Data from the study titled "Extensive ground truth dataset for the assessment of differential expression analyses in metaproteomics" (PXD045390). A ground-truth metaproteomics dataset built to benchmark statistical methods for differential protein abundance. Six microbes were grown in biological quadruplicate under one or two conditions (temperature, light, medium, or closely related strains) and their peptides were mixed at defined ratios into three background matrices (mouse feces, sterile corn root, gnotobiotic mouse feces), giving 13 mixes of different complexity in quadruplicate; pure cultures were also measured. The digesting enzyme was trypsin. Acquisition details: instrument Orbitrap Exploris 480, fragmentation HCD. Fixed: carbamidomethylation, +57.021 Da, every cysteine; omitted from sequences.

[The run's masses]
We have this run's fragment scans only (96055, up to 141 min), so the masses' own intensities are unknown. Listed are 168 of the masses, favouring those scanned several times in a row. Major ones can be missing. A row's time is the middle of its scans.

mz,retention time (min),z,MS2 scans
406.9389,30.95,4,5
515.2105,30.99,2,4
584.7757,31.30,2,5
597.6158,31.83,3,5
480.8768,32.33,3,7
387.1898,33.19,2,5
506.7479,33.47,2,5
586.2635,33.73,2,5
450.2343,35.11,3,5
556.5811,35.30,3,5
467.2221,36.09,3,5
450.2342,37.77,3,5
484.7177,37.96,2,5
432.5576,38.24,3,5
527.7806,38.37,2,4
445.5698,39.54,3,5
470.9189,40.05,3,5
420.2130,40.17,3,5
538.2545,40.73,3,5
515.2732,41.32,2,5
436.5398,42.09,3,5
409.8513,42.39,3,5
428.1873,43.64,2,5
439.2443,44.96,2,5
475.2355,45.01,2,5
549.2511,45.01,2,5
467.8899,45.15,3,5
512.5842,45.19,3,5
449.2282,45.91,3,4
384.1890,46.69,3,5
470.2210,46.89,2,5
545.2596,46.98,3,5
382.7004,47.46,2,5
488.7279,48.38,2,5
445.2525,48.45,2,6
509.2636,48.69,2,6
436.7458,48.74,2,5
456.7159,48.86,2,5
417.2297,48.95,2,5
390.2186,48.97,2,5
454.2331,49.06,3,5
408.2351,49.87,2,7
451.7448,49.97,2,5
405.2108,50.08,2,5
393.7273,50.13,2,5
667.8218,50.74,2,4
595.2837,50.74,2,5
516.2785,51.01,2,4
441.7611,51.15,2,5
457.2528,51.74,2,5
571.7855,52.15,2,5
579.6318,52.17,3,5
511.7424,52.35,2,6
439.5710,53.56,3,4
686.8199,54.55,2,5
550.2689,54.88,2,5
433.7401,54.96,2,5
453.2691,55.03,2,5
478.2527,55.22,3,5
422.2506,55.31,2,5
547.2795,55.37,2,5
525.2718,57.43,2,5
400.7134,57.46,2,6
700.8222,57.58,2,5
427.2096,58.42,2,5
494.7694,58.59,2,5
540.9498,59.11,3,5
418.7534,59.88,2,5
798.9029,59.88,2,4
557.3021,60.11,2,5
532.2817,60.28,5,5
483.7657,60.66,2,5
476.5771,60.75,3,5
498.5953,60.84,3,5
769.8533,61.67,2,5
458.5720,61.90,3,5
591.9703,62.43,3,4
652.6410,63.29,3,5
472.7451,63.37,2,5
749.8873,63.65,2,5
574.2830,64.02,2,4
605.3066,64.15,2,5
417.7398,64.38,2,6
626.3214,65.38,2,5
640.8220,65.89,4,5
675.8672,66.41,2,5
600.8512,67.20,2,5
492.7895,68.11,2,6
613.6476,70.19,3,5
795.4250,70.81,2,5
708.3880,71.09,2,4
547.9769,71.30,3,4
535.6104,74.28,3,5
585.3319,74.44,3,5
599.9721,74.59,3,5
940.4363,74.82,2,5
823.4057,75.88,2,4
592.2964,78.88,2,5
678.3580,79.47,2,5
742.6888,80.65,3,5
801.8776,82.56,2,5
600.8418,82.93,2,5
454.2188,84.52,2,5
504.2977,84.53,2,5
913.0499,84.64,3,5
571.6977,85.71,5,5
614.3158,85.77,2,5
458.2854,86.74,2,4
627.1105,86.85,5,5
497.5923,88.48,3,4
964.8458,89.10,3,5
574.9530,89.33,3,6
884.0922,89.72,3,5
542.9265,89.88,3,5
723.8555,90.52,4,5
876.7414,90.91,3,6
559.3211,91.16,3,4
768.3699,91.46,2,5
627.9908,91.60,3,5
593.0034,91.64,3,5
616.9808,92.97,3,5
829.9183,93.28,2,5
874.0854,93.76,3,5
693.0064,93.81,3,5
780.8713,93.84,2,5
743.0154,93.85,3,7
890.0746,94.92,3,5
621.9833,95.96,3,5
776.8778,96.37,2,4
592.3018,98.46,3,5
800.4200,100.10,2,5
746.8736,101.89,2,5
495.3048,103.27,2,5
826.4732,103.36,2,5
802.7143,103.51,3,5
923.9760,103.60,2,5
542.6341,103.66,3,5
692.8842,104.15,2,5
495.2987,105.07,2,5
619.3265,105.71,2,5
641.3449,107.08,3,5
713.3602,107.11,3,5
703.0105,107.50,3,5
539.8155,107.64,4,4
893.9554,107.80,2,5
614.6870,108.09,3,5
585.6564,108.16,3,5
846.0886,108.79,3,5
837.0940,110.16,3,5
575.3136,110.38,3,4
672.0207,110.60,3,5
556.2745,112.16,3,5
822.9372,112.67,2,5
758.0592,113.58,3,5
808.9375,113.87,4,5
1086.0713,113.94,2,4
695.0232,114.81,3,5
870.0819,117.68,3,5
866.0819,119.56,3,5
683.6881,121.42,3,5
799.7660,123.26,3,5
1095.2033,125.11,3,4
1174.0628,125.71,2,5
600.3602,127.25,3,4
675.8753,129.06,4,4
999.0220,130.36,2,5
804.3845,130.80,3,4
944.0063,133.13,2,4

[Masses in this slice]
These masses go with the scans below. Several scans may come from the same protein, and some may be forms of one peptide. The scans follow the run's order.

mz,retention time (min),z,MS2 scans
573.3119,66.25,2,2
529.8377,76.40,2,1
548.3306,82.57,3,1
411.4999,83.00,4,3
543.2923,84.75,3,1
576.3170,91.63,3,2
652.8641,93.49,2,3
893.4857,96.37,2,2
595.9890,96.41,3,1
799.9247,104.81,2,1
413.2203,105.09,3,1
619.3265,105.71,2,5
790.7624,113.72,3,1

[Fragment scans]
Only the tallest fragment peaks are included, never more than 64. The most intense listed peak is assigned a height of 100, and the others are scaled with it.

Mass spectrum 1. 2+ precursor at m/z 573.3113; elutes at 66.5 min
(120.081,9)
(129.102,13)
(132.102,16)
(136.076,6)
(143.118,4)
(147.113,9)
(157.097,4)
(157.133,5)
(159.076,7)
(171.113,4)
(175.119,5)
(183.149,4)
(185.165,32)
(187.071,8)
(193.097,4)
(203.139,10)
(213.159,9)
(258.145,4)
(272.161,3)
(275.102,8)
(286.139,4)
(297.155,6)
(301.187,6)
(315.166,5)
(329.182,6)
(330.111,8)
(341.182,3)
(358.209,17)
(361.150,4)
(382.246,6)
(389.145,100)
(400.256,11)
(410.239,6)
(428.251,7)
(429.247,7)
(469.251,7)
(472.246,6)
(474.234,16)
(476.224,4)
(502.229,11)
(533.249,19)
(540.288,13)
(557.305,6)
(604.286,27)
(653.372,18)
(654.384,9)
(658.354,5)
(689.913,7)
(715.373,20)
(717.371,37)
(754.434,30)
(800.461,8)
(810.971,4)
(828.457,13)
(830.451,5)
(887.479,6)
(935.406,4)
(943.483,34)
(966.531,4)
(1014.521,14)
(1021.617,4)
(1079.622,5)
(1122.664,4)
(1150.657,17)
Ranked matches:
#1 IRTGETGIDAI (95%)
Source protein: Nitrogen regulatory protein P-II (glnB, Q1MGN6, Rhizobium johnstonii)
Fragment matches: 132.102 = y1+; 203.139 = y2+; 472.246 = b9++; 557.305 = b5+; 658.354 = b6+; 715.373 = b7+; 800.461 = a8+; 828.457 = b8+; 943.483 = b9+; 1014.521 = b10+

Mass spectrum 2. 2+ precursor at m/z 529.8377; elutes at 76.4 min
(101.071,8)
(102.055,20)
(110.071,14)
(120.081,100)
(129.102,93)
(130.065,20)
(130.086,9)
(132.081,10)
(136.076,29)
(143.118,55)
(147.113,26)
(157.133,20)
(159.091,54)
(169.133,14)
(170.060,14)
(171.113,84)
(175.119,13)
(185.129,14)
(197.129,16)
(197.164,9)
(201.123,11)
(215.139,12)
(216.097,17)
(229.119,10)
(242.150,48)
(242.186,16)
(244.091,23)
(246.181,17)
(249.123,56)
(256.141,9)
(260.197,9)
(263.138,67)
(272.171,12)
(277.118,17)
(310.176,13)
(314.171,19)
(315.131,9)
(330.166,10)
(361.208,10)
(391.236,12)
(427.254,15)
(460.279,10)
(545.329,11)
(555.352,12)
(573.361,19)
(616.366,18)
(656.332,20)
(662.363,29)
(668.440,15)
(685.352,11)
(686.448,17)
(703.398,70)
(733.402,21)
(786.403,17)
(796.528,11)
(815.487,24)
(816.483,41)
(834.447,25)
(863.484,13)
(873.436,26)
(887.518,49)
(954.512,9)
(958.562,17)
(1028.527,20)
Ranked matches:
#1 KIEAIIKPF (40%)
Source protein: Nitrogen regulatory protein P-II (glnB, Q1MGN6, Rhizobium johnstonii), if the peptide is right
Fragment matches: 102.055 = E immonium; 120.081 = F immonium; 242.186 = b2+; 263.138 = y2+; 391.236 = y3+; 555.352 = b5+; 668.440 = b6+; 796.528 = b7+

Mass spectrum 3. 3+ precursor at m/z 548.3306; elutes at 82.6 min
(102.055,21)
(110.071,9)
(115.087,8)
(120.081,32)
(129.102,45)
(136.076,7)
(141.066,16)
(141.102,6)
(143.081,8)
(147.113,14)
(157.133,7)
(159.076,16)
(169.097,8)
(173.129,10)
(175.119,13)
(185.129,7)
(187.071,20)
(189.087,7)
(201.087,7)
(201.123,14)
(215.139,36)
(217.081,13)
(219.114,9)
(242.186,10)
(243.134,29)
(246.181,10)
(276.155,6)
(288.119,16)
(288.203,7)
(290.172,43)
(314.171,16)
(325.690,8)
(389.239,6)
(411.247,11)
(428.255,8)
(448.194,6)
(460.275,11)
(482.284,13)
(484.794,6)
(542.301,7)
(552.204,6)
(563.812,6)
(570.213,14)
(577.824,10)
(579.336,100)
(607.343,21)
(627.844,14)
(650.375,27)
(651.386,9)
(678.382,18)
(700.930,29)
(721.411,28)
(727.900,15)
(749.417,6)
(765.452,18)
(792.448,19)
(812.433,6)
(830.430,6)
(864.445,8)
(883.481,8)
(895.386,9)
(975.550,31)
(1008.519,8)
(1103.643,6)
Ranked matches:
#1 IEAIIKPFKLDEVK (99%)
Source protein: Nitrogen regulatory protein P-II (glnB, Q1MGN6, Rhizobium johnstonii)
Fragment matches: 102.055 = E immonium; 120.081 = F immonium; 129.102 = y1-H2O+; 147.113 = y1+; 215.139 = a2+; 243.134 = b2+; 246.181 = y2+; 314.171 = b3+; 700.930 = y12++; 765.452 = y13++; 975.550 = y8+; 1103.643 = y9+
Probable co-eluting peptide: M[Oxidation]VKEFEDAAFALEK, 3+, precursor 548.60. Ions: 276.155 = y2+; 389.239 = y3+; 460.275 = y4+; 607.343 = y5+; 678.382 = y6+; 749.417 = y7+; 864.445 = y8+; 895.386 = b7+

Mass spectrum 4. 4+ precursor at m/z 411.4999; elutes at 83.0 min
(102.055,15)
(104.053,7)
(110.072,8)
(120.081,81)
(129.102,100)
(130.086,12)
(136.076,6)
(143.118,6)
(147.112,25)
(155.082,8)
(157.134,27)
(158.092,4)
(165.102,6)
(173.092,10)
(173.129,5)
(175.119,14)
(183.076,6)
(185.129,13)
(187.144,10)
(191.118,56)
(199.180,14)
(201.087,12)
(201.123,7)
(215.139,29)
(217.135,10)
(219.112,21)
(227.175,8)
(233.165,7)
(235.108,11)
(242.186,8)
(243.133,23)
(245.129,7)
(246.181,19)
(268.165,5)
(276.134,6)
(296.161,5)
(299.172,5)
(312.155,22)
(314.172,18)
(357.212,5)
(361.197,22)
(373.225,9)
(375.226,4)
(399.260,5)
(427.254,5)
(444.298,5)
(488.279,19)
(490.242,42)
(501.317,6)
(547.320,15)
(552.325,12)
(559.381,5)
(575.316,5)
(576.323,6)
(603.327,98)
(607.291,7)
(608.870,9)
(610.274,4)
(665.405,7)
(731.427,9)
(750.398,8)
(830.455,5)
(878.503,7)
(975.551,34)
Same neutral mass as scan 3, in a different charge state and at about the same time. The peaks in common include that scan's b2+, b3+, y1+, y2+ and y8+.
Ranked matches:
#1 IEAIIKPFKLDEVK (99%)
Source protein: Nitrogen regulatory protein P-II (glnB, Q1MGN6, Rhizobium johnstonii)
Fragment matches: 102.055 = E immonium; 120.081 = F immonium; 129.102 = y1-H2O+; 130.086 = y1-NH3+; 147.112 = y1+; 157.134 = internal AI-CO; 173.092 = internal EA-CO; 183.076 = internal EA-H2O; 185.129 = internal AI; 199.180 = internal II-CO; 201.087 = internal EA; 215.139 = a2+; 227.175 = internal II; 242.186 = internal IK; 243.133 = b2+; 245.129 = internal PF; 246.181 = y2+; 296.161 = b3-H2O+; 314.172 = b3+; 357.212 = y3-H2O+; 373.225 = internal KPF; 375.226 = y3+; 399.260 = a4+; 427.254 = b4+; 488.279 = y8++; 490.242 = y4+; 501.317 = internal KPFK; 552.325 = y9++; 603.327 = y5+; 608.870 = y10++; 665.405 = y11++; 731.427 = y6+; 878.503 = y7+; 975.551 = y8+

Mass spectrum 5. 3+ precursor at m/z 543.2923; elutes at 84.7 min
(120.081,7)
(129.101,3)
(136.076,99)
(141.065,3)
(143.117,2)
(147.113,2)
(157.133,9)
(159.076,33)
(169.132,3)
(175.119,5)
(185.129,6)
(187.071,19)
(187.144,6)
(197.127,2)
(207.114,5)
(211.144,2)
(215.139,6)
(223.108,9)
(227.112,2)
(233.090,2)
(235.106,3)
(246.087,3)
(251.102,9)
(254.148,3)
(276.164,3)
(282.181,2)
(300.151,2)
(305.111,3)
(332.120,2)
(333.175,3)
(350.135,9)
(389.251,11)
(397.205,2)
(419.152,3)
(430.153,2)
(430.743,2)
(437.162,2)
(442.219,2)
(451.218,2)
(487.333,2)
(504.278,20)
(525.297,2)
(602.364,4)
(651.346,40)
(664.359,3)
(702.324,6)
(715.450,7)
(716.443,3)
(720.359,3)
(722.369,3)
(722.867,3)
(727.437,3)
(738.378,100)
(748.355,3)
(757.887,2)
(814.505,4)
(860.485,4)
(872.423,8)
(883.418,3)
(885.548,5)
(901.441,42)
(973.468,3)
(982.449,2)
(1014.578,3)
Ranked matches:
#1 LADENAEAVIDAIRK (90%)
Source protein: Nitrogen regulatory protein P-II (glnB, Q1MGN6, Rhizobium johnstonii)
Fragment matches: 129.101 = y1-H2O+; 147.113 = y1+; 157.133 = a2+; 185.129 = b2+; 300.151 = b3+; 487.333 = y4+; 602.364 = y5+; 715.450 = y6+; 722.369 = y13++; 722.867 = y13++ M+1; 757.887 = y14++; 814.505 = y7+; 885.548 = y8+; 1014.578 = y9+

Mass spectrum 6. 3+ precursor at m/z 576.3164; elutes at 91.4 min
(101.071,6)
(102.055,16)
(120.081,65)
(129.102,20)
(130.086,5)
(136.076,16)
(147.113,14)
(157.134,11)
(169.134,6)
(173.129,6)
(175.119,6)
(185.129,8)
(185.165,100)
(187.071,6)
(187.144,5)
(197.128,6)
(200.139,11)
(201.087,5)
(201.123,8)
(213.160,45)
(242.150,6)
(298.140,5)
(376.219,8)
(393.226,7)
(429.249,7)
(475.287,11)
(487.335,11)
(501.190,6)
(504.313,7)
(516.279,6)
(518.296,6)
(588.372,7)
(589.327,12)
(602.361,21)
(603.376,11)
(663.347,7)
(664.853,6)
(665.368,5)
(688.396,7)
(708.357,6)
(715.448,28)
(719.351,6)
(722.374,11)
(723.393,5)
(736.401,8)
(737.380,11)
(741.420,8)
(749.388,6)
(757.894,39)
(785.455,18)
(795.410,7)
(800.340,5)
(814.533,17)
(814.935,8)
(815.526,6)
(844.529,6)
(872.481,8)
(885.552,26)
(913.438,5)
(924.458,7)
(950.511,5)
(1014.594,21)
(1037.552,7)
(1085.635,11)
Against scan 5, the neutral mass is about 99.07 Da heavier. Shared peaks include scan 5's y1+, y4+, y5+, y6+, y8+, y9+, y13++ and y14++.
Ranked matches:
#1 VLADENAEAVIDAIRK (99%)
Source protein: Nitrogen regulatory protein P-II (glnB, Q1MGN6, Rhizobium johnstonii)
Fragment matches: 102.055 = E immonium; 129.102 = y1-H2O+; 130.086 = y1-NH3+; 147.113 = y1+; 157.134 = internal LA-CO; 185.129 = internal LA; 185.165 = a2+; 187.071 = internal AD; 200.139 = y3-NH3++; 201.087 = internal AE; 213.160 = b2+; 487.335 = y4+; 602.361 = y5+; 715.448 = y6+; 722.374 = y13++; 749.388 = y14-NH3++; 757.894 = y14++; 885.552 = y8+; 1014.594 = y9+; 1085.635 = y10+

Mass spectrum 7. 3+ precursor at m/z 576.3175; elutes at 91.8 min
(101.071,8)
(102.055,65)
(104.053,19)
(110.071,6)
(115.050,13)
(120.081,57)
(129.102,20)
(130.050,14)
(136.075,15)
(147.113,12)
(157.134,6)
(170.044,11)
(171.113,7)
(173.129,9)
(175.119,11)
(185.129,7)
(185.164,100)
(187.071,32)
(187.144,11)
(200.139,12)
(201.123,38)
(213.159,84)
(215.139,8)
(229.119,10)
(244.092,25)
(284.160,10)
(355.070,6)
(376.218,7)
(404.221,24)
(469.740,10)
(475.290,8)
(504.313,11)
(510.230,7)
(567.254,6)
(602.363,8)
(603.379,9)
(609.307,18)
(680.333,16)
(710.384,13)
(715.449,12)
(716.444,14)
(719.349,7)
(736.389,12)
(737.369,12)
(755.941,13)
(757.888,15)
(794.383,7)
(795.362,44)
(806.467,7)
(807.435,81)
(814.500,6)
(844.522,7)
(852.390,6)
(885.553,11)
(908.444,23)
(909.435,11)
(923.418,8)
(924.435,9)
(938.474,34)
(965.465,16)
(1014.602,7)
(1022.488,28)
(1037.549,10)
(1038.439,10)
The same precursor as scan 6 and at about the same time. The peaks in common include that scan's b2+, y1+, y5+, y6+, y8+, y9+ and y14++.
Ranked matches:
#1 VLADENAEAVIDAIRK (90%)
Source protein: Nitrogen regulatory protein P-II (glnB, Q1MGN6, Rhizobium johnstonii)
Fragment matches: 102.055 = E immonium; 129.102 = y1-H2O+; 147.113 = y1+; 185.164 = a2+; 200.139 = y3-NH3++; 213.159 = b2+; 602.363 = y5+; 715.449 = y6+; 757.888 = y14++; 814.500 = y7+; 885.553 = y8+; 1014.602 = y9+

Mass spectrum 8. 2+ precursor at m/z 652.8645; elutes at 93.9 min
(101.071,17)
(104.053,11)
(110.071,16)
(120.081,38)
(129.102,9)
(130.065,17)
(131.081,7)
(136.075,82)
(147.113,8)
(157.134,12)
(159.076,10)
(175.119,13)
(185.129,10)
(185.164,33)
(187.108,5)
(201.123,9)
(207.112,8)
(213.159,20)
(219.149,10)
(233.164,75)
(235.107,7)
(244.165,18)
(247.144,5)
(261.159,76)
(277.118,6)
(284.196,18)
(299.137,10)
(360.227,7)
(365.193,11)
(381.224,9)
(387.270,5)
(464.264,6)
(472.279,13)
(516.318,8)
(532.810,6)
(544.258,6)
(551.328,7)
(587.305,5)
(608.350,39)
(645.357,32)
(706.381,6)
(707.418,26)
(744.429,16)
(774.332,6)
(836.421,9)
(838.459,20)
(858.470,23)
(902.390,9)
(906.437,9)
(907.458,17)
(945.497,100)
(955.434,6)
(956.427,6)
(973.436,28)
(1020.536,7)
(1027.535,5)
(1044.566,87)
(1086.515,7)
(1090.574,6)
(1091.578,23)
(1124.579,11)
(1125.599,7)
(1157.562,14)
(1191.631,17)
Ranked matches:
#1 IFVSNVEEVIR (99%)
Source protein: Nitrogen regulatory protein P-II (glnB, Q1MGN6, Rhizobium johnstonii)
Fragment matches: 120.081 = F immonium; 175.119 = y1+; 185.164 = internal VI-CO; 187.108 = internal VS; 213.159 = internal VI; 219.149 = internal FV-CO; 233.164 = a2+; 247.144 = internal FV; 261.159 = b2+; 360.227 = b3+; 387.270 = y3+; 516.318 = y4+; 645.357 = y5+; 744.429 = y6+; 858.470 = y7+; 945.497 = y8+; 1027.535 = y9-NH3+; 1044.566 = y9+; 1191.631 = y10+

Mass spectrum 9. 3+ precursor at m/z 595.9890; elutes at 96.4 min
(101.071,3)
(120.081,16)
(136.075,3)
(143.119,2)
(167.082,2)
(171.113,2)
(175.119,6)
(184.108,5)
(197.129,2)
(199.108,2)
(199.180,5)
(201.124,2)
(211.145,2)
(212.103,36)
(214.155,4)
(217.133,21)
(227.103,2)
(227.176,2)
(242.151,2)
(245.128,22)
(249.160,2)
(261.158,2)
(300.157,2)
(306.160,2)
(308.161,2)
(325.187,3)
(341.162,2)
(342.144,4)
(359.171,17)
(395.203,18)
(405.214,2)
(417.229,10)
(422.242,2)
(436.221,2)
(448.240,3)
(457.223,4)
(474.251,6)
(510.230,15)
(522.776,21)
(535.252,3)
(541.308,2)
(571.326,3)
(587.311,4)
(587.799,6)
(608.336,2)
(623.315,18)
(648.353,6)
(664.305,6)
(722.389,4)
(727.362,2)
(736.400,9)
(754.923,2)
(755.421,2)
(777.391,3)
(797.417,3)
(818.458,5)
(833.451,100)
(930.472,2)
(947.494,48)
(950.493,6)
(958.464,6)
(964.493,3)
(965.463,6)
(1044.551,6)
Ranked matches:
#1 EALQEVGLQGITVTEAK (90%)
Source protein: Nitrogen regulatory protein P-II (glnB, Q1MGN6, Rhizobium johnstonii)
Fragment matches: 101.071 = Q immonium; 201.124 = y2-NH3+; 448.240 = y4+; 648.353 = y6+; 727.362 = b7+; 818.458 = y8+; 950.493 = b9-H2O+
Probable co-eluting peptide: FPNPLLDGYR, 2+, precursor 596.31. Ions: 175.119 = y1+; 245.128 = b2+; 359.171 = b3+; 395.203 = y3+; 510.230 = y4+; 623.315 = y5+; 736.400 = y6+; 797.417 = b7+; 833.451 = y7+; 947.494 = y8+; 1044.551 = y9+

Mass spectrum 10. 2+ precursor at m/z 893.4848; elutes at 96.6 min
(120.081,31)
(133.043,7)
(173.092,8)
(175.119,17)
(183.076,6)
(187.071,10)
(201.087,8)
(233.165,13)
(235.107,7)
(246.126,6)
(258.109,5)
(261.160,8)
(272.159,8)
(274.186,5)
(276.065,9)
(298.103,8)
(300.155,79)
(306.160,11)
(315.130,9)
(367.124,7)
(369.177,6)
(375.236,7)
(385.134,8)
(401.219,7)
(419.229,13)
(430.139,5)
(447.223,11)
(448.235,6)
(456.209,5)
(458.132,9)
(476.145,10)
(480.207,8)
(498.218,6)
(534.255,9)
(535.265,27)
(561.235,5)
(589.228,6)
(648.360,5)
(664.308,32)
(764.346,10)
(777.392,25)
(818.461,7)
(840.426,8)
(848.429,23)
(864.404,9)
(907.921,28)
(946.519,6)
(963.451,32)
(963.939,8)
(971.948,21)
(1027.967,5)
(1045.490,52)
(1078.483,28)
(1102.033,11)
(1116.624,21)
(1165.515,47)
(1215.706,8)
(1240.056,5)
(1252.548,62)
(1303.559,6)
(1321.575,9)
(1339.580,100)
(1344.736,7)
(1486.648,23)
The same neutral mass as scan 9, at another charge and at about the same time. Shared peaks include scan 9's y4+, y6+ and y8+.
Ranked matches:
#1 EALQEVGLQGITVTEAK (90%)
Source protein: Nitrogen regulatory protein P-II (glnB, Q1MGN6, Rhizobium johnstonii)
Fragment matches: 173.092 = a2+; 183.076 = b2-H2O+; 201.087 = b2+; 401.219 = y8-NH3++; 448.235 = y4+; 648.360 = y6+; 818.461 = y8+; 946.519 = y9+; 1116.624 = y11+; 1215.706 = y12+; 1344.736 = y13+
Probable co-eluting peptide: ADLFSSSDDALECTVR, 2+, precursor 893.40. Ions: 175.119 = y1+; 187.071 = b2+; 274.186 = y2+; 300.155 = b3+; 375.236 = y3+; 447.223 = b4+; 534.255 = b5+; 535.265 = y4+; 664.308 = y5+; 777.392 = y6+; 848.429 = y7+; 963.451 = y8+; 1078.483 = y9+; 1165.515 = y10+; 1252.548 = y11+; 1339.580 = y12+; 1486.648 = y13+

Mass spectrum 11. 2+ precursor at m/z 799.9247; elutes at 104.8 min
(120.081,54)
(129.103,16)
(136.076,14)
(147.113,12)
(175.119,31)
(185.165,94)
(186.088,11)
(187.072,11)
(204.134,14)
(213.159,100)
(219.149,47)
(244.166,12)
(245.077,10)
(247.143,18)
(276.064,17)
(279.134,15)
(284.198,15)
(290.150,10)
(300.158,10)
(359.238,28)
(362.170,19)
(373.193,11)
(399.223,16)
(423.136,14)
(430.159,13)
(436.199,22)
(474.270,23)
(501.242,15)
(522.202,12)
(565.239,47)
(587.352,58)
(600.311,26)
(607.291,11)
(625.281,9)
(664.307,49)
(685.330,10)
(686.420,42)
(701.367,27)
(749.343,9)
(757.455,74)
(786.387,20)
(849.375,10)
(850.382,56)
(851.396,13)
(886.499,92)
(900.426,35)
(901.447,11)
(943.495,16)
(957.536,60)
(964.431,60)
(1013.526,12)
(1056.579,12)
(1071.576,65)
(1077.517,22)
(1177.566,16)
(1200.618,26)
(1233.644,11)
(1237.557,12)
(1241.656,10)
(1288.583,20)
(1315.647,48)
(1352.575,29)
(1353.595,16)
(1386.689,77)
Against scan 6, the neutral mass is about 128.09 Da lighter. The peaks in common include that scan's b2+. Shifted by that mass: that scan's y4+ to 359.238 (y3+ here), y5+ to 474.270 (y4+ here), y6+ to 587.352 (y5+ here), y8+ to 757.455 (y7+ here), y9+ to 886.499 (y8+ here).
Ranked matches:
#1 VLADENAEAVIDAIR (99%)
Source protein: Nitrogen regulatory protein P-II (glnB, Q1MGN6, Rhizobium johnstonii)
Fragment matches: 175.119 = y1+; 185.165 = a2+; 186.088 = internal NA; 187.072 = internal AD; 213.159 = b2+; 245.077 = internal DE; 284.198 = b3+; 300.158 = internal LAD; 359.238 = y3+; 399.223 = b4+; 430.159 = internal ADEN; 474.270 = y4+; 587.352 = y5+; 625.281 = b6-NH3+; 685.330 = y13-NH3++; 686.420 = y6+; 757.455 = y7+; 886.499 = y8+; 957.536 = y9+; 1071.576 = y10+; 1200.618 = y11+; 1315.647 = y12+; 1386.689 = y13+

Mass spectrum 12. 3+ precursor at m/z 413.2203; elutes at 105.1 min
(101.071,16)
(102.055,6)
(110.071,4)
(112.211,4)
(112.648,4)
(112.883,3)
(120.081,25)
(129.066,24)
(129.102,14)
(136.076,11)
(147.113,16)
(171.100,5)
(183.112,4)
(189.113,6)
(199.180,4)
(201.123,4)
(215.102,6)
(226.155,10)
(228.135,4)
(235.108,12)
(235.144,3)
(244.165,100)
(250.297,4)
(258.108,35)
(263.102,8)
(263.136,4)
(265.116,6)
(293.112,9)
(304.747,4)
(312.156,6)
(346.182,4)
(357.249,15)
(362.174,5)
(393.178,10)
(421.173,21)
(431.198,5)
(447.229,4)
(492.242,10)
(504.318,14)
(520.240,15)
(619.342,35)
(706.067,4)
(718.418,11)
Ranked matches:
#1 GAEYVVDFLPK (99%)
Source protein: Nitrogen regulatory protein P-II (glnB, Q1MGN6, Rhizobium johnstonii)
Fragment matches: 101.071 = a2+; 102.055 = E immonium; 120.081 = F immonium; 129.066 = b2+; 129.102 = y1-H2O+; 136.076 = Y immonium; 147.113 = y1+; 215.102 = internal VD; 226.155 = y2-H2O+; 235.108 = internal DF-CO; 244.165 = y2+; 258.108 = b3+; 263.102 = internal DF; 265.116 = internal EY-CO; 293.112 = internal EY; 357.249 = y3+; 362.174 = internal VDF; 393.178 = a4+; 421.173 = b4+; 492.242 = a5+; 504.318 = y4+; 520.240 = b5+; 619.342 = y5+; 718.418 = y6+

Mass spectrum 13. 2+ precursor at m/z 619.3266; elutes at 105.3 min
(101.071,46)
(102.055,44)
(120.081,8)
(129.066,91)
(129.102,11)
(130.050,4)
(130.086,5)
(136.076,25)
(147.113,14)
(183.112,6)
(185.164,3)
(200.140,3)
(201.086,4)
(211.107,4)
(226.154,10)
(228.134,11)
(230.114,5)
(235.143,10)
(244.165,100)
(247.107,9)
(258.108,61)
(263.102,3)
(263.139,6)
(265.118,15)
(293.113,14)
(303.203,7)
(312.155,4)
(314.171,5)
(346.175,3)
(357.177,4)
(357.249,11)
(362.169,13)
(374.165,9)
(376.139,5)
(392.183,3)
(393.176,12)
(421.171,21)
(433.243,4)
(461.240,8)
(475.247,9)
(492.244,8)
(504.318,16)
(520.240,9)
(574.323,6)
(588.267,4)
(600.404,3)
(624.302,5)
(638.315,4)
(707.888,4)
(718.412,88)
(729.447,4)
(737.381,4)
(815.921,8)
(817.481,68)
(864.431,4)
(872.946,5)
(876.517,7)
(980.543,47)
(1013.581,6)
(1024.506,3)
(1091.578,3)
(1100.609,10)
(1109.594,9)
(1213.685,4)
The same neutral mass as scan 12, at another charge and at about the same time. Shared peaks include that scan's b3+, b4+, b5+, y1+, y2+, y3+, y4+ and y6+.
Ranked matches:
#1 GAEYVVDFLPK (99%)
Source protein: Nitrogen regulatory protein P-II (glnB, Q1MGN6, Rhizobium johnstonii)
Fragment matches: 101.071 = a2+; 102.055 = E immonium; 120.081 = F immonium; 129.066 = b2+; 129.102 = y1-H2O+; 130.086 = y1-NH3+; 136.076 = Y immonium; 147.113 = y1+; 201.086 = internal AE; 226.154 = y2-H2O+; 230.114 = a3+; 235.143 = internal YV-CO; 244.165 = y2+; 258.108 = b3+; 263.102 = internal DF; 263.139 = internal YV; 265.118 = internal EY-CO; 293.113 = internal EY; 314.171 = internal VVD; 357.249 = y3+; 362.169 = internal VDF; 392.183 = internal EYV; 393.176 = a4+; 421.171 = b4+; 461.240 = internal VVDF; 492.244 = a5+; 504.318 = y4+; 520.240 = b5+; 718.412 = y6+; 817.481 = y7+; 980.543 = y8+; 1091.578 = y9-H2O+; 1109.594 = y9+
Probable co-eluting peptide: INSENSLSHFEALLGVK, 3+, precursor 619.99. Ions: 228.134 = b2+; 303.203 = y3+; 600.404 = y6+; 729.447 = y7+; 876.517 = y8+; 1013.581 = y9+; 1100.609 = y10+; 1213.685 = y11+

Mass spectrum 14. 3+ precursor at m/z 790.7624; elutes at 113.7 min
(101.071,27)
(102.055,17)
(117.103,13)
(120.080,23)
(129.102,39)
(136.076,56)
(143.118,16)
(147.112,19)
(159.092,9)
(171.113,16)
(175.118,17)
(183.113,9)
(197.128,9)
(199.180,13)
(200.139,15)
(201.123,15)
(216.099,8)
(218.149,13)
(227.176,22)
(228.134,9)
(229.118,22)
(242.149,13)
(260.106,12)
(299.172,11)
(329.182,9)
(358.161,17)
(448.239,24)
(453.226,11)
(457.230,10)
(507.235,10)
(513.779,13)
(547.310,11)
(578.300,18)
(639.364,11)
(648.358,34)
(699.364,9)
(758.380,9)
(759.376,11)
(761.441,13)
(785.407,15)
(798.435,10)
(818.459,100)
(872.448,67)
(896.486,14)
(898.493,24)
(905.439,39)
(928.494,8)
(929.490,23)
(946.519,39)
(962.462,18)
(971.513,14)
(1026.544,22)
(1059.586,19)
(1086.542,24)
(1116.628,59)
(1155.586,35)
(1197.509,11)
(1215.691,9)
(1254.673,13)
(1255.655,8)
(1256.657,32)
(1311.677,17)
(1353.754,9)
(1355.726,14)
Compared with scan 10, the neutral mass is about 584.31 Da heavier. Shared peaks include that scan's y4+, y6+, y8+, y9+, y11+ and y12+. Moved by the same mass: that scan's b2+ to 785.407 (b7+ here).
Ranked matches:
#1 LDEVKEALQEVGLQGITVTEAK (99%)
Source protein: Nitrogen regulatory protein P-II (glnB, Q1MGN6, Rhizobium johnstonii)
Fragment matches: 101.071 = Q immonium; 102.055 = E immonium; 129.102 = y1-H2O+; 143.118 = internal GL-CO; 147.112 = y1+; 171.113 = internal GL; 200.139 = y2-H2O+; 201.123 = a2+; 218.149 = y2+; 229.118 = b2+; 242.149 = internal LQ; 299.172 = internal GLQ; 329.182 = y3-H2O+; 358.161 = b3+; 448.239 = y4+; 457.230 = b4+; 513.779 = b9++; 547.310 = y5+; 578.300 = b10++; 648.358 = y6+; 761.441 = y7+; 785.407 = b7+; 818.459 = y8+; 898.493 = b8+; 929.490 = y9-NH3+; 946.519 = y9+; 1026.544 = b9+; 1116.628 = y11+; 1155.586 = b10+; 1215.691 = y12+; 1311.677 = b12+

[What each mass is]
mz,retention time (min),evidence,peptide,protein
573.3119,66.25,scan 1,IRTGETGIDAI,glnB
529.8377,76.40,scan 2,KIEAIIKPF (only a guess),"glnB, if the peptide is right"
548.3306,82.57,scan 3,IEAIIKPFKLDEVK,glnB
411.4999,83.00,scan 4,IEAIIKPFKLDEVK,glnB
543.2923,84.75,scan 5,LADENAEAVIDAIRK,glnB
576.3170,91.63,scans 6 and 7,VLADENAEAVIDAIRK,glnB
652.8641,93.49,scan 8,IFVSNVEEVIR,glnB
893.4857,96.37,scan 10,EALQEVGLQGITVTEAK,glnB
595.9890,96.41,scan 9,EALQEVGLQGITVTEAK,glnB
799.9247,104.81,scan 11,VLADENAEAVIDAIR,glnB
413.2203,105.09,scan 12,GAEYVVDFLPK,glnB
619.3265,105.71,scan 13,GAEYVVDFLPK,glnB
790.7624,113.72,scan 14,LDEVKEALQEVGLQGITVTEAK,glnB

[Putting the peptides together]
- Scans 1, 3, 4, 5, 6, 7, 8, 9, 10, 11, 12, 13 and 14: 9 peptides of Nitrogen regulatory protein P-II (glnB, Q1MGN6, Rhizobium johnstonii). These scans cover residues 4-34, 48-58, 64-79 and 91-112 of its 112 residues. Scan 2 may belong here too.